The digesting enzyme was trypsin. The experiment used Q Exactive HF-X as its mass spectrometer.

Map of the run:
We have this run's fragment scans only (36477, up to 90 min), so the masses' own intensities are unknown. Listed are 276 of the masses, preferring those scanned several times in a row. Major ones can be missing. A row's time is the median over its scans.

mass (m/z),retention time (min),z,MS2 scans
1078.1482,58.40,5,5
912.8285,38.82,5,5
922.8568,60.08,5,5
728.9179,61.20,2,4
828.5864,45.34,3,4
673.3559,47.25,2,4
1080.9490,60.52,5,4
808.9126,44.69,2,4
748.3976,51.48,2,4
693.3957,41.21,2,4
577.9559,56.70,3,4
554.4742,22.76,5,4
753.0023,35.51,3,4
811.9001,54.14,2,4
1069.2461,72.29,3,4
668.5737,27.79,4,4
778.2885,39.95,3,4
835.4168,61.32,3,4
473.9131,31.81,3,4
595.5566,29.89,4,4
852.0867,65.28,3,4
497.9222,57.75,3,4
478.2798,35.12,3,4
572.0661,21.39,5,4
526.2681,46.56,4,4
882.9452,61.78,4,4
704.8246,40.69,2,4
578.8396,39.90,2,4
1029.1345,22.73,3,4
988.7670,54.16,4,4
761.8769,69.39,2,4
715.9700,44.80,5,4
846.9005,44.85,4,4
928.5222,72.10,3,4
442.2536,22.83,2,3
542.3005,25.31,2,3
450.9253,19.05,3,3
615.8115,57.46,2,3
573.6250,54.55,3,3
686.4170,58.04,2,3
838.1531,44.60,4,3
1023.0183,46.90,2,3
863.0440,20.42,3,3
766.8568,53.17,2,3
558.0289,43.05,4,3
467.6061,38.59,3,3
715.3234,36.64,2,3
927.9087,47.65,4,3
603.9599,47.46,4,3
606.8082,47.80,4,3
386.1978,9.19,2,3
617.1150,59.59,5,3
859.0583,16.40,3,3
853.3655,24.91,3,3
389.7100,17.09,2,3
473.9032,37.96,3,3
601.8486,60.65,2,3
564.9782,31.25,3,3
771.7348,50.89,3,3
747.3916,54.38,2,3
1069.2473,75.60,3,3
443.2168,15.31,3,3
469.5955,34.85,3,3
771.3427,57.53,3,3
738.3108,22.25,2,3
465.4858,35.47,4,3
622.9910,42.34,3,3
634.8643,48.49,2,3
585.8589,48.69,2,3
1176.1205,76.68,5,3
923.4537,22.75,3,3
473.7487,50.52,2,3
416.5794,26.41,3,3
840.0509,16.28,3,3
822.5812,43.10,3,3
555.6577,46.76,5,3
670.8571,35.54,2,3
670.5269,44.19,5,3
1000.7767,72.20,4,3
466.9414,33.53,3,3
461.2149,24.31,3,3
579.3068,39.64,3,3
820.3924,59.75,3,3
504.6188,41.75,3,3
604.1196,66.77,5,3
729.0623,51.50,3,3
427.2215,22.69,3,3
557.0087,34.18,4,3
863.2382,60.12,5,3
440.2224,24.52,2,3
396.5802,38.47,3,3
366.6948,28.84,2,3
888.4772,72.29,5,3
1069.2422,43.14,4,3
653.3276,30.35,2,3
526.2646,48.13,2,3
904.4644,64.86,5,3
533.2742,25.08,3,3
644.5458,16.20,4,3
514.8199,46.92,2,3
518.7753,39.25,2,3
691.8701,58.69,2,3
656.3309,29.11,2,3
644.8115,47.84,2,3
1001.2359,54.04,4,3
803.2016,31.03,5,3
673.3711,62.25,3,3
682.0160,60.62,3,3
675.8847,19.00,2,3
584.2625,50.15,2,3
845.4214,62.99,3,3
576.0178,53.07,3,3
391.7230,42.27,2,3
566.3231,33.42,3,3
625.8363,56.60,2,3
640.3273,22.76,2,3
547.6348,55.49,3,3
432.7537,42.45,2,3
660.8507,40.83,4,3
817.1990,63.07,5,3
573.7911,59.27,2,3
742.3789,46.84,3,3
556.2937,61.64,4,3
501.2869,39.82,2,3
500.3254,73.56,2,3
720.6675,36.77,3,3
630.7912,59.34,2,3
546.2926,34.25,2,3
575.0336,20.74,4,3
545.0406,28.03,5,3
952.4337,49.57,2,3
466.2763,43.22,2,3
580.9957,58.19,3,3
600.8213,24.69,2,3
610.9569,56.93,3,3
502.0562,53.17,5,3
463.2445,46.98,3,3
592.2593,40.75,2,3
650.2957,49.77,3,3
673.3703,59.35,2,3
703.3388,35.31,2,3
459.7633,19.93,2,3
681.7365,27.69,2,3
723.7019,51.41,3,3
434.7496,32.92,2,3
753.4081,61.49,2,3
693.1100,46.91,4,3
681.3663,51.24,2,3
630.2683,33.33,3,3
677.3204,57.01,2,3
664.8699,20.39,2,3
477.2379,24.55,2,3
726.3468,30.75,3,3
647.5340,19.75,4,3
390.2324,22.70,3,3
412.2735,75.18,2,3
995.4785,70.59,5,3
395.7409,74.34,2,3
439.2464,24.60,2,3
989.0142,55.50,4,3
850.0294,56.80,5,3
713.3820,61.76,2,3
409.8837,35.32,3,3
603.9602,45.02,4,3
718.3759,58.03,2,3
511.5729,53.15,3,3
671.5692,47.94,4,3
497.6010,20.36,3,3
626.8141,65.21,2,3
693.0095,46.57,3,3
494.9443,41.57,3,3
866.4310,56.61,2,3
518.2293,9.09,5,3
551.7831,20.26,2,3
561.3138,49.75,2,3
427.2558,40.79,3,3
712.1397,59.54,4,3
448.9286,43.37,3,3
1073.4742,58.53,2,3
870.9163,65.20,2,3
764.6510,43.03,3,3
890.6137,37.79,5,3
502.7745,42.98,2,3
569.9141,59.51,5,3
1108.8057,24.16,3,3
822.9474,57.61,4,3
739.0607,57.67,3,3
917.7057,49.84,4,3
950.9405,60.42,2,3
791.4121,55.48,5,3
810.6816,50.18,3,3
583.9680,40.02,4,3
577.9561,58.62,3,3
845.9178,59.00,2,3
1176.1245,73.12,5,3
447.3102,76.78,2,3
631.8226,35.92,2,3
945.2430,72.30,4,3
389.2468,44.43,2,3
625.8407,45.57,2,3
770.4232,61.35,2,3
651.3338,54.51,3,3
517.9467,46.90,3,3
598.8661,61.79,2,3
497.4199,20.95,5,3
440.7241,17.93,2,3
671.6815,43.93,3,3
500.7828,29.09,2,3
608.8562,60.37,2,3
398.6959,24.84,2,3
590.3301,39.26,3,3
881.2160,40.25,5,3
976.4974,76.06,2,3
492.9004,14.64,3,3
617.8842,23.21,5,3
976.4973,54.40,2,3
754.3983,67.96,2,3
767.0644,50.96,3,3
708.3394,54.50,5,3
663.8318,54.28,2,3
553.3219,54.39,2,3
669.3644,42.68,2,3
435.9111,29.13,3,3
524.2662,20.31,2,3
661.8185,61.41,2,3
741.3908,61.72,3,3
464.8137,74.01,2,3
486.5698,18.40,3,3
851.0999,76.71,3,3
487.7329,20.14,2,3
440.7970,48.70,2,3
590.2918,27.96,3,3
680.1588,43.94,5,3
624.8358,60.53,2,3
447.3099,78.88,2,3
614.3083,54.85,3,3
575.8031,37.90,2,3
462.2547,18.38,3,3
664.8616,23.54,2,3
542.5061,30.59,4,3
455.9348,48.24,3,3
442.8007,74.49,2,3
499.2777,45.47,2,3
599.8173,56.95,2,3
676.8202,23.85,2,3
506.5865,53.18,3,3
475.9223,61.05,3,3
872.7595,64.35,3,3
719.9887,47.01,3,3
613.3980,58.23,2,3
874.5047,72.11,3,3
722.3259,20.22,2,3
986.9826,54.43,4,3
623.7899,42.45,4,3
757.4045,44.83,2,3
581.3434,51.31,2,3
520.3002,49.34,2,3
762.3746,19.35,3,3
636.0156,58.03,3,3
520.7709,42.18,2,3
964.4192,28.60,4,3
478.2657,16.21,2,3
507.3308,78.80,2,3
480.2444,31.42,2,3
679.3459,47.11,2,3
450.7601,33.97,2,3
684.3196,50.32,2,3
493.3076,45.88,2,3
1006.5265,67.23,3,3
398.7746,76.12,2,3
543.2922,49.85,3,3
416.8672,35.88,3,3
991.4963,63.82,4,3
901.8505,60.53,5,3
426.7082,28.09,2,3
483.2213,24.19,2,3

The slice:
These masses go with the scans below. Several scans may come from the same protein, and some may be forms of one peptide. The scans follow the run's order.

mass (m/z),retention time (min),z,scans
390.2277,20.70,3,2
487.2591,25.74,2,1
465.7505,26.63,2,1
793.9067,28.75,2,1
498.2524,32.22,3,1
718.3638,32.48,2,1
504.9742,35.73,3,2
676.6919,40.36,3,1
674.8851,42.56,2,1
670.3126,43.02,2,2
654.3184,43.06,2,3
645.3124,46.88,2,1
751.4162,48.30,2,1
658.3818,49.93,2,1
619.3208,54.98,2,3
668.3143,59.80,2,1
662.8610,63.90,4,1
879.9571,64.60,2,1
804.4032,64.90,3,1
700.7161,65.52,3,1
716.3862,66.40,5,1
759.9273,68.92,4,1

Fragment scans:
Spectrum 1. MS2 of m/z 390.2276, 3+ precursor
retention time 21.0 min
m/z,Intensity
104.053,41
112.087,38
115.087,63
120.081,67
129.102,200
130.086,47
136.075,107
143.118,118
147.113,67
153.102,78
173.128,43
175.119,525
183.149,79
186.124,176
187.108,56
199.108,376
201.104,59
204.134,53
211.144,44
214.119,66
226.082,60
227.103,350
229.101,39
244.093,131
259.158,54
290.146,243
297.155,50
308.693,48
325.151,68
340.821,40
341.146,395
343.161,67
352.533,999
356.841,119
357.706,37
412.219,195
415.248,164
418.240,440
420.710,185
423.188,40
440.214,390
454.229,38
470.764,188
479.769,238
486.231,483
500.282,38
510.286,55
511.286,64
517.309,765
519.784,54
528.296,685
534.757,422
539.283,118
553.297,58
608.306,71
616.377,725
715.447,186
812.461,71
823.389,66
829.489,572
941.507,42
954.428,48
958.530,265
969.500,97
Best candidate: LPENVVVKDR
Conf.: 0.99
Annotated peaks: 112.087 (imm(R-NH3)), 175.119 (y1), 183.149 (a2), 186.124 (int NV-CO), 199.108 (int PE-CO), 211.144 (b2), 214.119 (int NV), 226.082 (int EN-H2O), 227.103 (int PE), 244.093 (int EN), 259.158 (y4++), 290.146 (y2), 308.693 (y5++), 325.151 (int ENV-H2O), 341.146 (int PEN), 343.161 (int ENV), 352.533 (y9+++), 415.248 (y7++), 418.240 (y3), 440.214 (int PENV), 454.229 (b4), 470.764 (y8-H2O++), 479.769 (y8++), 500.282 (y4-NH3), 517.309 (y4), 519.784 (y9-NH3++), 528.296 (y9++), 539.283 (int PENVV), 553.297 (b5), 616.377 (y5), 715.447 (y6), 812.461 (y7-NH3), 829.489 (y7), 941.507 (y8-NH3), 958.530 (y8)

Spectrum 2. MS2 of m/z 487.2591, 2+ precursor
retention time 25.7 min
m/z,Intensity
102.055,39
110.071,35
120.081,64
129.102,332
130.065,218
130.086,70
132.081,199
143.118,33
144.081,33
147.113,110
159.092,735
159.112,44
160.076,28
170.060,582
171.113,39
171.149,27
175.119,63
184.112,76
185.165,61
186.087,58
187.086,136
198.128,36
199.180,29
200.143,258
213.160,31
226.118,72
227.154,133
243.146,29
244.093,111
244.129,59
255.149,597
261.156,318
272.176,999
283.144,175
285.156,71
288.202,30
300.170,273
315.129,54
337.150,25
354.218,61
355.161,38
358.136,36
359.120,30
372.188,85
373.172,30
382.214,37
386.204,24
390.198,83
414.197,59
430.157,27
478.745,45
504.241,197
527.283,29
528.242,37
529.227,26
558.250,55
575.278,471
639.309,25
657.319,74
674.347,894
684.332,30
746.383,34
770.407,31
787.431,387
Best candidate: WLVANENK
Conf.: 0.99
Annotated peaks: 102.055 (imm(E)), 129.102 (y1-H2O), 130.086 (y1-NH3), 143.118 (int VA-CO), 147.113 (y1), 159.092 (imm(W)), 171.113 (int VA), 185.165 (int LV-CO), 186.087 (int AN), 213.160 (int LV), 243.146 (y2-H2O), 244.093 (int NE), 244.129 (y2-NH3), 261.156 (y2), 272.176 (a2), 285.156 (int VAN), 300.170 (b2), 315.129 (int ANE), 358.136 (int NEN), 372.188 (y3-H2O), 373.172 (y3-NH3), 390.198 (y3), 414.197 (int VANE), 478.745 (precursor-NH3++), 504.241 (y4), 558.250 (y5-NH3), 575.278 (y5), 657.319 (y6-NH3), 674.347 (y6), 770.407 (y7-NH3), 787.431 (y7)

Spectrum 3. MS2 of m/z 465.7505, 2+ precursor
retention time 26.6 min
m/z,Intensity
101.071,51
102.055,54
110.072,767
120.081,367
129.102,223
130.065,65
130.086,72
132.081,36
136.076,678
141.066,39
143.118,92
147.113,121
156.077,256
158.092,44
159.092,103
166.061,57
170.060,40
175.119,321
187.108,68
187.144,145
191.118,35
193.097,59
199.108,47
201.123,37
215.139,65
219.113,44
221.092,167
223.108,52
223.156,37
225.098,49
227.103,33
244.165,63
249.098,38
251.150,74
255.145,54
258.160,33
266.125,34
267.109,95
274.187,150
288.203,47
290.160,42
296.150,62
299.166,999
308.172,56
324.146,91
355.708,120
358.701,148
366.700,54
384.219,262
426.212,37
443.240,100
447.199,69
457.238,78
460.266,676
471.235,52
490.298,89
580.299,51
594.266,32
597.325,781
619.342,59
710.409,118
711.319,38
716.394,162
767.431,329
Best candidate: YGIHWVR
Conf.: 0.99
Annotated peaks: 110.072 (imm(H)), 136.076 (imm(Y)), 158.092 (y1-NH3), 159.092 (imm(W)), 175.119 (y1), 193.097 (a2), 221.092 (b2), 223.156 (int IH-CO), 251.150 (int IH), 274.187 (y2), 296.150 (int HW-CO), 299.166 (y4++), 308.172 (int GIH), 324.146 (int HW), 355.708 (y5++), 384.219 (y6++), 443.240 (y3-NH3), 457.238 (precursor-NH3++), 460.266 (y3), 471.235 (b4), 580.299 (y4-NH3), 597.325 (y4), 710.409 (y5), 767.431 (y6)

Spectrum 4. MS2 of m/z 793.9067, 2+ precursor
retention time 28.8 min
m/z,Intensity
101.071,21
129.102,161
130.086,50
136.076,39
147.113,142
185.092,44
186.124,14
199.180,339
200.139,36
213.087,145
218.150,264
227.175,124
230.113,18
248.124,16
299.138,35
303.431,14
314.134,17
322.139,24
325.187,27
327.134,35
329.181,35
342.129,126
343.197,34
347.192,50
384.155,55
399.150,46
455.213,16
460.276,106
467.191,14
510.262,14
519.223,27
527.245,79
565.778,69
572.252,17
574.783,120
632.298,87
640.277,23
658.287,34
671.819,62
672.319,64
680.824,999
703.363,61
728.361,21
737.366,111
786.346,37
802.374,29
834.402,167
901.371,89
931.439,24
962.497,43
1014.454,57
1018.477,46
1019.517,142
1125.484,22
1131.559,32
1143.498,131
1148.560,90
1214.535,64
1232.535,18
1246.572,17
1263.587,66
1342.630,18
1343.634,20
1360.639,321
Best candidate: ILPDEGKMQDLEAK
Conf.: 0.99
Annotated peaks: 101.071 (imm(Q)), 129.102 (y1-H2O), 130.086 (y1-NH3), 147.113 (y1), 185.092 (int PD-CO), 186.124 (int GK), 199.180 (a2), 200.139 (y2-H2O), 213.087 (int PD), 218.150 (y2), 227.175 (b2), 329.181 (y3-H2O), 342.129 (int PDE), 347.192 (y3), 399.150 (int PDEG), 455.213 (int LPDE), 460.276 (y4), 510.262 (y9++), 527.245 (int PDEGK), 565.778 (y10-H2O++), 574.783 (y10++), 632.298 (y11++), 658.287 (int PDEGKM), 671.819 (y12-H2O++), 672.319 (y12-H2O++ isotope), 680.824 (y12++), 703.363 (y6), 728.361 (y13-H2O++), 737.366 (y13++), 834.402 (y7), 962.497 (y8), 1019.517 (y9), 1148.560 (y10), 1263.587 (y11), 1342.630 (y12-H2O), 1343.634 (y12-H2O isotope), 1360.639 (y12)

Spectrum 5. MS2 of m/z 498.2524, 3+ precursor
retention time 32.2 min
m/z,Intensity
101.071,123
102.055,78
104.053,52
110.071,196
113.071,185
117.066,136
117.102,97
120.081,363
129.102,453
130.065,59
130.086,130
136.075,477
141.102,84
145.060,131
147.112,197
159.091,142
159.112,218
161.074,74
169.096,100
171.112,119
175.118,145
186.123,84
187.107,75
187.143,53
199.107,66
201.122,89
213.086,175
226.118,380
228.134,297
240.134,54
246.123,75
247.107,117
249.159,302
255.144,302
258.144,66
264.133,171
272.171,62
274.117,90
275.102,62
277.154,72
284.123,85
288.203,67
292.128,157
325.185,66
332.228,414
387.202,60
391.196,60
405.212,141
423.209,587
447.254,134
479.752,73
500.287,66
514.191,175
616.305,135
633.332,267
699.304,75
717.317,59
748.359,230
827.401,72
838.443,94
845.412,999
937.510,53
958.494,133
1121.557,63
Best candidate: GSVQYLPDWDK(+57.02)K
Conf.: 0.90
Annotated peaks: 101.071 (imm(Q)), 117.066 (a2), 129.102 (y1-H2O), 130.086 (y1-NH3), 136.075 (imm(Y)), 145.060 (b2), 147.112 (y1), 159.091 (imm(W)), 159.112 (int SV-CO), 169.096 (int SV-H2O), 187.107 (int SV), 213.086 (int PD), 226.118 (b3-H2O), 228.134 (int VQ), 249.159 (int YL-CO), 264.133 (int QY-CO), 277.154 (int YL), 292.128 (int QY), 332.228 (y2), 391.196 (int VQY), 405.212 (int QYL), 423.209 (y6++), 447.254 (y3), 479.752 (y7++), 514.191 (int PDWD), 616.305 (y4-NH3), 633.332 (y4), 699.304 (int PDWDK(+57.02)), 748.359 (y5), 827.401 (y6-H2O), 845.412 (y6), 958.494 (y7), 1121.557 (y8)

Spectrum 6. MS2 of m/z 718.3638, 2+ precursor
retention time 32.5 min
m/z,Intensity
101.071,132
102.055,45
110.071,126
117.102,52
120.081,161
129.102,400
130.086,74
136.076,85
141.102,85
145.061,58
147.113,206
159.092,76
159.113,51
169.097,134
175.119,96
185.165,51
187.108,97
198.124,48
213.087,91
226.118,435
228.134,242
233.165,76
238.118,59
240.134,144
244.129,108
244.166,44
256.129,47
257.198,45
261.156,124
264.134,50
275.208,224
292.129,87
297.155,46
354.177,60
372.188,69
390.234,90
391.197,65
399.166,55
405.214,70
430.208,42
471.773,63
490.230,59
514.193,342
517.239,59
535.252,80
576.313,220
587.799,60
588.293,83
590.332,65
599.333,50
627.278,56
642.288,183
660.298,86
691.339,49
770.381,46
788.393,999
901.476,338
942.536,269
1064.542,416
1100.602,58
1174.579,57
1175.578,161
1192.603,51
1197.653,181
Relative to scan 5, the neutral mass is about 57.02 Da lighter. Recurring here: that scan's b2 and y1. Moved by the same mass: scan 5's y2 to 275.208, y3 to 390.234, y4 to 576.313, y5 to 691.339, y6 to 788.393.
Best candidate: GSVQYLPDWDKK
Conf.: 0.99
Annotated peaks: 101.071 (imm(Q)), 129.102 (y1-H2O), 130.086 (y1-NH3), 136.076 (imm(Y)), 145.061 (b2), 147.113 (y1), 159.092 (imm(W)), 159.113 (int SV-CO), 169.097 (int SV-H2O), 187.108 (int SV), 213.087 (int PD), 226.118 (b3-H2O), 228.134 (int VQ), 244.129 (b3), 257.198 (y2-H2O), 264.134 (int QY-CO), 275.208 (y2), 292.129 (int QY), 354.177 (b4-H2O), 372.188 (b4), 390.234 (y3), 391.197 (int VQY), 399.166 (int PDW), 405.214 (int QYL), 430.208 (int WDK), 514.193 (int PDWD), 517.239 (b5-H2O), 535.252 (b5), 576.313 (y4), 587.799 (y9-H2O++), 588.293 (y9-NH3++), 642.288 (int PDWDK), 691.339 (y5), 770.381 (y6-H2O), 788.393 (y6), 901.476 (y7), 1064.542 (y8), 1174.579 (y9-H2O), 1175.578 (y9-NH3), 1192.603 (y9)

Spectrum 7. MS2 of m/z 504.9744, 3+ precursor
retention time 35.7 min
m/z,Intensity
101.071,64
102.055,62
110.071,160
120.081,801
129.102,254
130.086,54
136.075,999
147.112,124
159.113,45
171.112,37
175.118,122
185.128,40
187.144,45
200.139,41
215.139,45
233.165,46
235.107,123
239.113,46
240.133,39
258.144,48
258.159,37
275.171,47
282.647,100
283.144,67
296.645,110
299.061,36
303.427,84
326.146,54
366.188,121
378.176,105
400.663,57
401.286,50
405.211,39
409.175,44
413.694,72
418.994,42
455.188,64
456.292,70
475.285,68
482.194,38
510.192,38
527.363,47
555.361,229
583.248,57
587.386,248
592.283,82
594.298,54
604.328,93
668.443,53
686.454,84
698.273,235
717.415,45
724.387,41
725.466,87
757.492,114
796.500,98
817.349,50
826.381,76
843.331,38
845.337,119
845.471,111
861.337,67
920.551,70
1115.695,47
Best candidate: TRVVVIGALETVQK
Conf.: 0.99
Annotated peaks: 101.071 (imm(Q)), 102.055 (imm(E)), 129.102 (y1-H2O), 130.086 (y1-NH3), 147.112 (y1), 258.144 (y2-NH3), 258.159 (b2), 275.171 (y2), 456.292 (b4), 475.285 (y4), 527.363 (a5), 555.361 (b5), 604.328 (y5), 668.443 (b6), 717.415 (y6), 725.466 (b7), 796.500 (b8), 845.471 (y8)

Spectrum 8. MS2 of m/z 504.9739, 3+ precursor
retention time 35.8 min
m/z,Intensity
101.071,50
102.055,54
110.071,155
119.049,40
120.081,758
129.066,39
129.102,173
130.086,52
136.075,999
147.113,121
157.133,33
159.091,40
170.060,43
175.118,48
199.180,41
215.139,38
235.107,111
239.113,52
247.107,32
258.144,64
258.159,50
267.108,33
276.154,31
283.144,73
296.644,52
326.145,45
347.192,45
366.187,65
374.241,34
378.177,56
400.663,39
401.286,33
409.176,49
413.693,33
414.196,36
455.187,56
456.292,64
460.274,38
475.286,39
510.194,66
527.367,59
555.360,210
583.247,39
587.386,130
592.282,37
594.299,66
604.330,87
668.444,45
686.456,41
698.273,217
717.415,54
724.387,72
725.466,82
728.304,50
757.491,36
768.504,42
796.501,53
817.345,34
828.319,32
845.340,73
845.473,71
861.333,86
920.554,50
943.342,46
Same precursor as scan 7 and at about the same time. Recurring here: scan 7's b6, b7, b8, y1, y4, y5, y6 and y8.
Best candidate: TRVVVIGALETVQK
Conf.: 0.99
Annotated peaks: 101.071 (imm(Q)), 102.055 (imm(E)), 129.102 (y1-H2O), 130.086 (y1-NH3), 147.113 (y1), 258.144 (y2-NH3), 258.159 (b2), 374.241 (y3), 456.292 (b4), 475.286 (y4), 527.367 (a5), 555.360 (b5), 604.330 (y5), 668.444 (b6), 717.415 (y6), 725.466 (b7), 768.504 (a8), 796.501 (b8), 845.473 (y8)

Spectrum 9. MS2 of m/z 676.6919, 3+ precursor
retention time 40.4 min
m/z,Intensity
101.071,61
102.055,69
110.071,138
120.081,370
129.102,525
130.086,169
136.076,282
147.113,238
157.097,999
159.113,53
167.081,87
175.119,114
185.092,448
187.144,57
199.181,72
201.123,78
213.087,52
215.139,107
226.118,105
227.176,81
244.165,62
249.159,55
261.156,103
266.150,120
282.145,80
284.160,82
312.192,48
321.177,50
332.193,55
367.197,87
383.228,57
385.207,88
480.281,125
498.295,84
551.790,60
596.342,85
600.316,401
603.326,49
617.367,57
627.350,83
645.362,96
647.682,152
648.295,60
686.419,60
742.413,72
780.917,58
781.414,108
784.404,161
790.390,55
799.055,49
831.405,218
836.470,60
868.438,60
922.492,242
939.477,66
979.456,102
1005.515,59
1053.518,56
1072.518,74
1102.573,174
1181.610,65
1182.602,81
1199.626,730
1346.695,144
Best candidate: SPPSVTLFPPSKEELSANK
Conf.: 0.99
Annotated peaks: 102.055 (imm(E)), 120.081 (imm(F)), 129.102 (y1-H2O), 130.086 (y1-NH3), 147.113 (y1), 157.097 (a2), 167.081 (b2-H2O), 185.092 (b2), 187.144 (int TL-CO), 201.123 (int VT), 215.139 (int TL), 261.156 (y2), 266.150 (int PSV-H2O), 282.145 (b3), 284.160 (int PSV), 332.193 (y3), 385.207 (int PSVT), 498.295 (int PSVTL), 551.790 (y10++), 600.316 (y11++), 645.362 (int PSVTLF), 647.682 (y18+++), 780.917 (y14++), 781.414 (y14++ isotope), 790.390 (y7), 922.492 (y17++), 1005.515 (y9), 1102.573 (y10), 1181.610 (y11-H2O), 1182.602 (y11-NH3), 1199.626 (y11), 1346.695 (y12)

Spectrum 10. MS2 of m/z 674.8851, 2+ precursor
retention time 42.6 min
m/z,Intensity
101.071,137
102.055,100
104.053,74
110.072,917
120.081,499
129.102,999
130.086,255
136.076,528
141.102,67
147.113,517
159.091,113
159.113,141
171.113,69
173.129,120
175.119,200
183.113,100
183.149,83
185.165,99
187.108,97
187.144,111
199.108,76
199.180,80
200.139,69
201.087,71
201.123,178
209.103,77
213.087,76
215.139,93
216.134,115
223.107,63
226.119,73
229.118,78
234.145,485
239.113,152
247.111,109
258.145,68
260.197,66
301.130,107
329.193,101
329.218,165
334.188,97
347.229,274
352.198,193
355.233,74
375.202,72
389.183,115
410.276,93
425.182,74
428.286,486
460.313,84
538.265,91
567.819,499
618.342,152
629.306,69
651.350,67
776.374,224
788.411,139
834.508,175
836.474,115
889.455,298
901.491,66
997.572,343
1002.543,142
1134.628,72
Best candidate: ITHYNFLILSK
Conf.: 0.99
Annotated peaks: 110.072 (imm(H)), 120.081 (imm(F)), 129.102 (y1-H2O), 130.086 (y1-NH3), 136.076 (imm(Y)), 147.113 (y1), 173.129 (int LS-CO), 183.113 (int LS-H2O), 187.144 (a2), 201.123 (int LS), 215.139 (b2), 216.134 (y2-H2O), 234.145 (y2), 239.113 (int TH), 301.130 (int HY), 329.218 (y3-H2O), 334.188 (b3-H2O), 347.229 (y3), 352.198 (b3), 375.202 (int NFL), 425.182 (int YNF), 460.313 (y4), 538.265 (int YNFL), 567.819 (y9++), 618.342 (y10++), 629.306 (b5), 776.374 (b6), 834.508 (y7), 889.455 (b7), 997.572 (y8), 1002.543 (b8), 1134.628 (y9)

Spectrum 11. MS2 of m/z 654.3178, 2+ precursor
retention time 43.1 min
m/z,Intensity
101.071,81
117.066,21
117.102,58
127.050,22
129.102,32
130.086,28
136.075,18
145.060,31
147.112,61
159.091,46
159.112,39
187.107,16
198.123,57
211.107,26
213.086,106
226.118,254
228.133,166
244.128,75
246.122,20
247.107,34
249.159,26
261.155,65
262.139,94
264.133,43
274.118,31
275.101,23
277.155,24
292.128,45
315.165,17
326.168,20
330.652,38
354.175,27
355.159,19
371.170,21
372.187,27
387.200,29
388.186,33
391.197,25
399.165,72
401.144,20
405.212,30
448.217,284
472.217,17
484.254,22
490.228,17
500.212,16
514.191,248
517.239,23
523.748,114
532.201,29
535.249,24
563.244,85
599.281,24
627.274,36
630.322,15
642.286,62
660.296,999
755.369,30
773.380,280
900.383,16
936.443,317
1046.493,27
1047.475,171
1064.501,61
Against scan 6, this peptide measures about 128.09 Da lighter. The peaks in common include scan 6's b2, b3, b4, b5 and y1. Shifted by that mass: scan 6's y3 to 262.139 (y2 here), y4 to 448.217 (y3 here), y5 to 563.244 (y4 here), y6 to 660.296 (y5 here), y7 to 773.380 (y6 here).
Best candidate: GSVQYLPDWDK
Conf.: 0.99
Annotated peaks: 101.071 (imm(Q)), 117.066 (a2), 127.050 (b2-H2O), 129.102 (y1-H2O), 130.086 (y1-NH3), 136.075 (imm(Y)), 145.060 (b2), 147.112 (y1), 159.091 (imm(W)), 159.112 (int SV-CO), 187.107 (int SV), 213.086 (int PD), 226.118 (b3-H2O), 228.133 (int VQ), 244.128 (b3), 249.159 (int YL-CO), 262.139 (y2), 264.133 (int QY-CO), 277.155 (int YL), 292.128 (int QY), 315.165 (int SVQ), 326.168 (int LPD), 330.652 (y5++), 354.175 (b4-H2O), 355.159 (b4-NH3), 372.187 (b4), 391.197 (int VQY), 399.165 (int PDW), 405.212 (int QYL), 448.217 (y3), 514.191 (int PDWD), 517.239 (b5-H2O), 523.748 (y8-H2O++), 535.249 (b5), 563.244 (y4), 630.322 (b6-H2O), 642.286 (y5-H2O), 660.296 (y5), 755.369 (y6-H2O), 773.380 (y6), 936.443 (y7), 1046.493 (b9), 1047.475 (y8-NH3), 1064.501 (y8)

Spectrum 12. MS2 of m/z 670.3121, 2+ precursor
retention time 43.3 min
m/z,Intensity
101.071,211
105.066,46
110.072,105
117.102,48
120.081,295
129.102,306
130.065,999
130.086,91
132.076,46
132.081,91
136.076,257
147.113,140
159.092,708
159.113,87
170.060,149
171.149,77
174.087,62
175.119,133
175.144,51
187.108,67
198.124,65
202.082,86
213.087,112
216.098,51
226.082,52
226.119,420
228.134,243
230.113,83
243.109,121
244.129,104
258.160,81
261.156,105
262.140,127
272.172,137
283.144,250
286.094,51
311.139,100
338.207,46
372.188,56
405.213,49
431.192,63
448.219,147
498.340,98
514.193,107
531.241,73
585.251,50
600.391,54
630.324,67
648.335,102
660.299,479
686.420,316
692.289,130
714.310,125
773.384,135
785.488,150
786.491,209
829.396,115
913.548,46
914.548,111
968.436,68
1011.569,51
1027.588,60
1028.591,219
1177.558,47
Best candidate: none found

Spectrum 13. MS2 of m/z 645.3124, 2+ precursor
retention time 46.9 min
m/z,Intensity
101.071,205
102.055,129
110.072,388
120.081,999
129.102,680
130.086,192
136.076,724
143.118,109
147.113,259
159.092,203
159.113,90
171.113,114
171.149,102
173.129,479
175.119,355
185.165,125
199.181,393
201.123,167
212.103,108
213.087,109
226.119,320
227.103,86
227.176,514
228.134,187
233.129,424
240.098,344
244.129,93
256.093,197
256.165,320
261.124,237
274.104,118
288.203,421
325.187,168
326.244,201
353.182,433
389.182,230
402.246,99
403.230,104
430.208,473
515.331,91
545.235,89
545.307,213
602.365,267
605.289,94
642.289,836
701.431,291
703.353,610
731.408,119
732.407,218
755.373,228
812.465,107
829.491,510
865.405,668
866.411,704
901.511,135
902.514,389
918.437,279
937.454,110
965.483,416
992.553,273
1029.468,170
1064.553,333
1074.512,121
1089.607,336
Compared with scan 11, this peptide measures about 18.01 Da lighter. The peaks in common include scan 11's b3 and y1. Shifted by that mass: that scan's y3 to 430.208, y4 to 545.235, y5 to 642.289, y6 to 755.373, y7 to 918.437.
Best candidate: GSVQYLPDWD(-18.01)K
Conf.: 0.80
Annotated peaks: 101.071 (imm(Q)), 129.102 (y1-H2O), 130.086 (y1-NH3), 136.076 (imm(Y)), 147.113 (y1), 159.092 (imm(W)), 226.119 (b3-H2O), 227.103 (y2-NH3), 244.129 (b3), 430.208 (y3), 545.235 (y4), 642.289 (y5), 755.373 (y6), 918.437 (y7), 1029.468 (b9-NH3)

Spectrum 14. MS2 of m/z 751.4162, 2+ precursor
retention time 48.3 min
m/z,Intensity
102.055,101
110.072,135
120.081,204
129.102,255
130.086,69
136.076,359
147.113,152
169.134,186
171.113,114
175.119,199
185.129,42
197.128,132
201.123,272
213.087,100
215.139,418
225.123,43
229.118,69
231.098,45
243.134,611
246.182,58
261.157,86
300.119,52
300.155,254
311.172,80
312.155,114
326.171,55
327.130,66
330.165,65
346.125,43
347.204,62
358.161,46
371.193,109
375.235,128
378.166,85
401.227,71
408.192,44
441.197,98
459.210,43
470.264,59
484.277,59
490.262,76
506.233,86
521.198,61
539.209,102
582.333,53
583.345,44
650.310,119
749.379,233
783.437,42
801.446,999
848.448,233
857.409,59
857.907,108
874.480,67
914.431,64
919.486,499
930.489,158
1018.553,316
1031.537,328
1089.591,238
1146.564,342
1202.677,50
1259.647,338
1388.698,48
Best candidate: LGELAVAVVTSDTAR
Conf.: 0.99
Annotated peaks: 102.055 (imm(E)), 171.113 (b2), 175.119 (y1), 300.155 (b3), 347.204 (y3), 371.193 (int GELA), 484.277 (b5), 583.345 (b6), 650.310 (y6), 749.379 (y7), 848.448 (y8), 919.486 (y9), 1018.553 (y10), 1089.591 (y11), 1202.677 (y12)

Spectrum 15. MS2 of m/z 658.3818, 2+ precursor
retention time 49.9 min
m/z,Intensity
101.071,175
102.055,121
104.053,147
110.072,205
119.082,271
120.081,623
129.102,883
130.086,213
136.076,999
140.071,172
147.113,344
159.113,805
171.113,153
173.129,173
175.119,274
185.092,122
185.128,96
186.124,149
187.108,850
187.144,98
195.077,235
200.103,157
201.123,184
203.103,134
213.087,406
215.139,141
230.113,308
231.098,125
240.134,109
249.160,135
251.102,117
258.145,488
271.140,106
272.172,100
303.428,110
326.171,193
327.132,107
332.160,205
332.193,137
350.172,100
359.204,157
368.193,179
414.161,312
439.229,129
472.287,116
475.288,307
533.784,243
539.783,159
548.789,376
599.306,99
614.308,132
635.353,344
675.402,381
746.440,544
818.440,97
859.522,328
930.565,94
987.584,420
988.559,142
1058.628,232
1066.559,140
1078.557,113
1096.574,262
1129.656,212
Best candidate: SVAAGALASLSQLK
Conf.: 0.99
Annotated peaks: 101.071 (imm(Q)), 129.102 (y1-H2O), 130.086 (y1-NH3), 147.113 (y1), 159.113 (a2), 187.108 (b2), 200.103 (int AAG), 240.134 (b3-H2O), 258.145 (b3), 271.140 (int AAGA), 368.193 (b5-H2O), 439.229 (b6-H2O), 475.288 (y4), 675.402 (y6), 746.440 (y7), 859.522 (y8), 930.565 (y9), 987.584 (y10), 1058.628 (y11), 1129.656 (y12)

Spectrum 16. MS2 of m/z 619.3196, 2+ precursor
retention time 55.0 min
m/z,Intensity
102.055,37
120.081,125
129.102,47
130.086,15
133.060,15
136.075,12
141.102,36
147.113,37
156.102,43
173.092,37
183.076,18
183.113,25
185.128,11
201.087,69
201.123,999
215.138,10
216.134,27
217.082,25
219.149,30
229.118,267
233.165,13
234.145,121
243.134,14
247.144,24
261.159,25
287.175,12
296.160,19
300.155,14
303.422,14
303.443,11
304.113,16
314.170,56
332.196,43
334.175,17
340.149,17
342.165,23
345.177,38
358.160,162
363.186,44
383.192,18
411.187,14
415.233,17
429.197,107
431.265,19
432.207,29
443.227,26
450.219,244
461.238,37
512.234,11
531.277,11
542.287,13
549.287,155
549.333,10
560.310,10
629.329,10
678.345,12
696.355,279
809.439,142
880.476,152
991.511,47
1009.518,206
Best candidate: DIEALFVSESK
Conf.: 0.99
Annotated peaks: 102.055 (imm(E)), 120.081 (imm(F)), 129.102 (y1-H2O), 130.086 (y1-NH3), 147.113 (y1), 173.092 (int EA-CO), 183.076 (int EA-H2O), 185.128 (int AL), 201.087 (int EA), 201.123 (a2), 215.138 (int IE-CO), 216.134 (y2-H2O), 217.082 (int SE), 219.149 (int FV-CO), 229.118 (b2), 233.165 (int LF-CO), 234.145 (y2), 243.134 (int IE), 247.144 (int FV), 261.159 (int LF), 296.160 (int IEA-H2O), 304.113 (int SES), 314.170 (int IEA), 332.196 (int ALF), 334.175 (int FVS), 340.149 (b3-H2O), 345.177 (y3-H2O), 358.160 (b3), 363.186 (y3), 411.187 (b4-H2O), 429.197 (b4), 431.265 (int ALFV), 432.207 (y4-H2O), 450.219 (y4), 461.238 (int EALF), 531.277 (y5-H2O), 542.287 (b5), 549.287 (y5), 678.345 (y6-H2O), 696.355 (y6), 809.439 (y7), 880.476 (y8), 991.511 (y9-H2O), 1009.518 (y9)

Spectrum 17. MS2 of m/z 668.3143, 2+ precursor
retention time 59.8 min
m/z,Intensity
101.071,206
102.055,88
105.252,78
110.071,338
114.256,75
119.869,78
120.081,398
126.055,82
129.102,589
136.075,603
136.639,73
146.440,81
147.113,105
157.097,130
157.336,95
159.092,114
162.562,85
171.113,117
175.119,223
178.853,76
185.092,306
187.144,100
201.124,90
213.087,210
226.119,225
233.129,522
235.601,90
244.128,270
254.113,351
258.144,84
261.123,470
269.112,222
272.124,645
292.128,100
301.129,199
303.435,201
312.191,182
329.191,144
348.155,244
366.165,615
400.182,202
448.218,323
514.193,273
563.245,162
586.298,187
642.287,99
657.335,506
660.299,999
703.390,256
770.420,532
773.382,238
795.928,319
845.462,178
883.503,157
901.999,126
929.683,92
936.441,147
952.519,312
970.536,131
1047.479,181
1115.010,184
Relative to scan 11, the neutral mass is about 27.99 Da heavier. Shared peaks include scan 11's y1, y3, y5 and y7. Shifted by that mass: scan 11's b3 to 272.124, b4 to 400.182, b5 to 563.245.
Best candidate: (+27.99)-GSVQYLPDWDK
Conf.: 0.70
Close rivals: GS(+27.99)VQYLPDWDK (0.10)
Localization is not certain.
Annotated peaks for the first candidate: 101.071 (imm(Q)), 129.102 (y1-H2O), 136.075 (imm(Y)), 147.113 (y1), 159.092 (imm(W)), 244.128 (a3), 254.113 (b3-H2O), 272.124 (b3), 400.182 (b4), 448.218 (y3), 514.193 (int PDWD), 563.245 (b5), 642.287 (y5-H2O), 660.299 (y5), 773.382 (b7), 936.441 (y7), 1047.479 (y8-NH3)

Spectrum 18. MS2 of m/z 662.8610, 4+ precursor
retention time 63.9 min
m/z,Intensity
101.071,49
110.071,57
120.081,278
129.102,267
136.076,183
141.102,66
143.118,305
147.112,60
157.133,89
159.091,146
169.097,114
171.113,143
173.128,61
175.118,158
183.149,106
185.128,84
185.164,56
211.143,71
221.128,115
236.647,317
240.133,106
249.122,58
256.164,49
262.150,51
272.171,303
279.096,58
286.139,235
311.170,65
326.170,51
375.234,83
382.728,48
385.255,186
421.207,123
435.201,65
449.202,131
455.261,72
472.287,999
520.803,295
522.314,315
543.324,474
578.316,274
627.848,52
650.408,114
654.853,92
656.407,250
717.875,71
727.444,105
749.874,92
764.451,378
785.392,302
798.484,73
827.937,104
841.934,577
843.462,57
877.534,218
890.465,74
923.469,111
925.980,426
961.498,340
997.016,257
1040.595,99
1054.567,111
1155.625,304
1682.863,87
Best candidate: TFWLDVSHNRLEALPAAALAPLSR
Conf.: 0.99
Annotated peaks: 110.071 (imm(H)), 120.081 (imm(F)), 141.102 (int PA-CO), 157.133 (int AL-CO), 159.091 (imm(W)), 169.097 (int PA), 175.118 (y1), 183.149 (int LP-CO), 185.128 (int AL), 211.143 (int LP), 221.128 (a2), 236.647 (y4++), 240.133 (int PAA), 249.122 (b2), 256.164 (int AAL), 262.150 (y2), 311.170 (int PAAA), 375.234 (y3), 435.201 (b3), 455.261 (y4-NH3), 472.287 (y4), 543.324 (y5), 656.407 (y6), 727.444 (y7), 749.874 (b12++), 785.392 (b13++), 798.484 (y8), 841.934 (b14++), 890.465 (b15++), 925.980 (b16++), 961.498 (b17++), 997.016 (b18++), 1682.863 (b14)

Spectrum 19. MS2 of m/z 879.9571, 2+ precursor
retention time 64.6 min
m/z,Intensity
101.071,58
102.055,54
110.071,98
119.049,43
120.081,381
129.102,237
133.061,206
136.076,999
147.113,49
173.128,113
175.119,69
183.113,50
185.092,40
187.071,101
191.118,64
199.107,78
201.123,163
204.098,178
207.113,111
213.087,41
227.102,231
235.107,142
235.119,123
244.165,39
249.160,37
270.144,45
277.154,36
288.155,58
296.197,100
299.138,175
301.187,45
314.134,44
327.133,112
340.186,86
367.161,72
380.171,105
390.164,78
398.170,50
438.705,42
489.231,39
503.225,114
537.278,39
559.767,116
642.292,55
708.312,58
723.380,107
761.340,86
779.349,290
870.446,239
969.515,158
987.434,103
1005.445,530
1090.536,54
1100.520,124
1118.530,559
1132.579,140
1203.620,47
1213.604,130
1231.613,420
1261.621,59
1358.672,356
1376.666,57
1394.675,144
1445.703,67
Best candidate: ISLSPEYVFSVNTFR
Conf.: 0.99
Annotated peaks: 102.055 (imm(E)), 120.081 (imm(F)), 136.076 (imm(Y)), 173.128 (a2), 175.119 (y1), 183.113 (b2-H2O), 201.123 (b2), 270.144 (int SLS-H2O), 288.155 (int SLS), 296.197 (b3-H2O), 314.134 (int SPE), 390.164 (int PEY), 489.231 (int PEYV), 537.278 (y4), 723.380 (y6), 870.446 (y7), 969.515 (y8), 1132.579 (y9), 1261.621 (y10), 1358.672 (y11), 1445.703 (y12)

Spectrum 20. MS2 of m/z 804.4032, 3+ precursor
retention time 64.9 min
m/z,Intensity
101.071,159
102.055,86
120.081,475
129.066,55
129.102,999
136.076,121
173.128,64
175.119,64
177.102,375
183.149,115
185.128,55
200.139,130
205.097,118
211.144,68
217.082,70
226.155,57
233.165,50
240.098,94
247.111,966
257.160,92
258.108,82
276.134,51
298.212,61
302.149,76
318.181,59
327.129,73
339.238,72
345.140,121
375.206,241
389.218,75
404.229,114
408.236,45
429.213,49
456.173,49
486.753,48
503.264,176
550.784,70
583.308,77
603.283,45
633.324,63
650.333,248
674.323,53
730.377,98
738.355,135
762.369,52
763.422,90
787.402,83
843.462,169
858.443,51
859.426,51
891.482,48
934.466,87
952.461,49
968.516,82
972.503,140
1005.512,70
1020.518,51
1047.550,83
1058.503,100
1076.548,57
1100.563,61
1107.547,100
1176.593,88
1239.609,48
Best candidate: GFPIKEDFLEQSEQLFGAKPM
Conf.: 0.99
Annotated peaks: 101.071 (imm(Q)), 102.055 (imm(E)), 120.081 (imm(F)), 129.066 (int GA), 177.102 (a2), 183.149 (int PI-CO), 200.139 (int AK), 205.097 (b2), 211.144 (int PI), 217.082 (int SE), 226.155 (int KP), 240.098 (int EQ-H2O), 247.111 (y2), 257.160 (int GAK), 258.108 (int EQ), 276.134 (int FGA), 302.149 (b3), 318.181 (int LFG), 327.129 (int EQS-H2O), 339.238 (int PIK), 345.140 (int EQS), 375.206 (y3), 389.218 (int QLF), 404.229 (int FGAK), 429.213 (y4-NH3), 503.264 (y5), 583.308 (int PIKED), 650.333 (y6), 730.377 (int PIKEDF), 763.422 (y7), 787.402 (b7), 891.482 (y8), 934.466 (b8), 1020.518 (y9), 1047.550 (b9), 1107.547 (y10), 1176.593 (b10)

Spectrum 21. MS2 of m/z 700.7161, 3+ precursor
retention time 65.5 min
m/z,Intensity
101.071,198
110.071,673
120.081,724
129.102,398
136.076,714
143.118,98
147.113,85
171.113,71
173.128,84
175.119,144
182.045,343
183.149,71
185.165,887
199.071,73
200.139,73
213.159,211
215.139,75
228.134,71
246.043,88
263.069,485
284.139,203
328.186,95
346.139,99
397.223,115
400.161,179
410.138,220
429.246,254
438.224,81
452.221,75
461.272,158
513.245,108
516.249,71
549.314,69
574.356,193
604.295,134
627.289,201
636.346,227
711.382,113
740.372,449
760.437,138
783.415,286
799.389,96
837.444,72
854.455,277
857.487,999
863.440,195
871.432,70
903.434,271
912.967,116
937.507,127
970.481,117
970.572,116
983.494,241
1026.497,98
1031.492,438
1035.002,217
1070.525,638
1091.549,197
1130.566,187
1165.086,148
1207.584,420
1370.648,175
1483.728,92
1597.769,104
Best candidate: DFHINLYQVLPWLK(+57.02)EK
Conf.: 0.60
Close rivals: DFHINLYQVLPWLKE(+57.02)K (0.10)
Localization is not certain.
Annotated peaks for the first candidate: 101.071 (imm(Q)), 110.071 (imm(H)), 120.081 (imm(F)), 129.102 (y1-H2O), 136.076 (imm(Y)), 147.113 (y1), 185.165 (int VL-CO), 200.139 (int IN-CO), 213.159 (int VL), 228.134 (int IN), 284.139 (int PW), 397.223 (int LPW), 400.161 (b3), 429.246 (y6++), 452.221 (b7++), 461.272 (y3), 513.245 (b4), 516.249 (b8++), 574.356 (y4), 627.289 (b5), 711.382 (int PWLK(+57.02)E), 740.372 (b6), 760.437 (y5), 857.487 (y6), 903.434 (b7), 970.572 (y7), 1031.492 (b8), 1130.566 (b9)

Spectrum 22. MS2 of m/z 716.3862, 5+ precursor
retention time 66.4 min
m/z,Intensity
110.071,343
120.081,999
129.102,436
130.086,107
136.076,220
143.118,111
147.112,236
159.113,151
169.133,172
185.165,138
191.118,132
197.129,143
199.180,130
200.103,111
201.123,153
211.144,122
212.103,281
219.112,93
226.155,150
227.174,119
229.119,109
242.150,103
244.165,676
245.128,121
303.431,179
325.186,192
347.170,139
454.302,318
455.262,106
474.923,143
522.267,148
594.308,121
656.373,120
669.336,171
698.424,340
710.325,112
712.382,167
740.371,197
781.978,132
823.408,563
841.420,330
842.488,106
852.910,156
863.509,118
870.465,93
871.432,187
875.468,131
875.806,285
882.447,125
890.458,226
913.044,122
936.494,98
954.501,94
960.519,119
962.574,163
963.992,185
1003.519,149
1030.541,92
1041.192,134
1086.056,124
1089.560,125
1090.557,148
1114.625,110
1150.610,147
Best candidate: IDHGVFATLPNLLQLHLQHNNLEDFPFPLPK
Conf.: 0.90
Annotated peaks: 110.071 (imm(H)), 120.081 (imm(F)), 129.102 (y1-H2O), 130.086 (y1-NH3), 147.112 (y1), 191.118 (int FA-CO), 199.180 (int LL-CO), 201.123 (a2), 211.144 (int LP), 212.103 (b4++), 219.112 (int FA), 226.155 (y2-H2O), 227.174 (int LL), 229.119 (b2), 242.150 (int LQ), 244.165 (y2), 245.128 (int FP), 325.186 (int LPN), 454.302 (y4), 455.262 (int PFPL), 522.267 (b5), 669.336 (b6), 698.424 (y6), 712.382 (a7), 740.371 (b7), 823.408 (b8-H2O), 841.420 (b8), 875.468 (y22+++), 875.806 (y22+++ isotope), 936.494 (b9-H2O), 954.501 (b9), 960.519 (y8), 1089.560 (y9), 1090.557 (y9 isotope), 1150.610 (y19++)

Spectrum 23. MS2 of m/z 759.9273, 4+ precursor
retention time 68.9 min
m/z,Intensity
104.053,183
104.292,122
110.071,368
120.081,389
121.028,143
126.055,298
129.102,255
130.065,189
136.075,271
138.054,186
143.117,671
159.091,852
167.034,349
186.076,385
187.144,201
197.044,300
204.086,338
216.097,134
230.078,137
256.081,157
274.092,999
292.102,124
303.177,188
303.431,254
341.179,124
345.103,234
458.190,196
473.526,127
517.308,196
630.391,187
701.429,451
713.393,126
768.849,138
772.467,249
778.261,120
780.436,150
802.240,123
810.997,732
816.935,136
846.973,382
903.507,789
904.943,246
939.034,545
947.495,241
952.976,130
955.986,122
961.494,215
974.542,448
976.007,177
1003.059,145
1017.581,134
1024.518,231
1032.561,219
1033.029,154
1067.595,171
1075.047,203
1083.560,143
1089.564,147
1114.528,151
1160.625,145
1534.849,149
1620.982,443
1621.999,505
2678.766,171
Best candidate: KISLKHDGNVVFSPLGLAWAMAALTLGAR
Conf.: 0.90
Annotated peaks: 104.053 (imm(M)), 110.071 (imm(H)), 120.081 (imm(F)), 159.091 (imm(W)), 303.177 (y3), 517.308 (y5), 630.391 (y6), 701.429 (y7), 713.393 (b13++), 772.467 (y8), 846.973 (b16++), 903.507 (y9), 939.034 (b18++), 974.542 (y10), 1067.595 (b20++), 1160.625 (y11)

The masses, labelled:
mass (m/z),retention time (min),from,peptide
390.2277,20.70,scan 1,LPENVVVKDR
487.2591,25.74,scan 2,WLVANENK
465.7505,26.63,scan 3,YGIHWVR
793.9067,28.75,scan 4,ILPDEGKMQDLEAK
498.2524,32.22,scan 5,GSVQYLPDWDK(+57.02)K
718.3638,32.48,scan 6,GSVQYLPDWDKK
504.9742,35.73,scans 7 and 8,TRVVVIGALETVQK
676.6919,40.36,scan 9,SPPSVTLFPPSKEELSANK
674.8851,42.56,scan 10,ITHYNFLILSK
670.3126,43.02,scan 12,unknown
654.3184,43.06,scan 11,GSVQYLPDWDK
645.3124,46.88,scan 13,GSVQYLPDWD(-18.01)K (uncertain)
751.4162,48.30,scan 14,LGELAVAVVTSDTAR
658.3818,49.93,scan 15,SVAAGALASLSQLK
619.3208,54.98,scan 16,DIEALFVSESK
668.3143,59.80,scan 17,(+27.99)-GSVQYLPDWDK (site uncertain)
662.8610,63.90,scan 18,TFWLDVSHNRLEALPAAALAPLSR
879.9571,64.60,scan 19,ISLSPEYVFSVNTFR
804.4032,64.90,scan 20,GFPIKEDFLEQSEQLFGAKPM
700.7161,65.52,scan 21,DFHINLYQVLPWLK(+57.02)EK (uncertain)
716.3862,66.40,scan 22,IDHGVFATLPNLLQLHLQHNNLEDFPFPLPK
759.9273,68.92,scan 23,KISLKHDGNVVFSPLGLAWAMAALTLGAR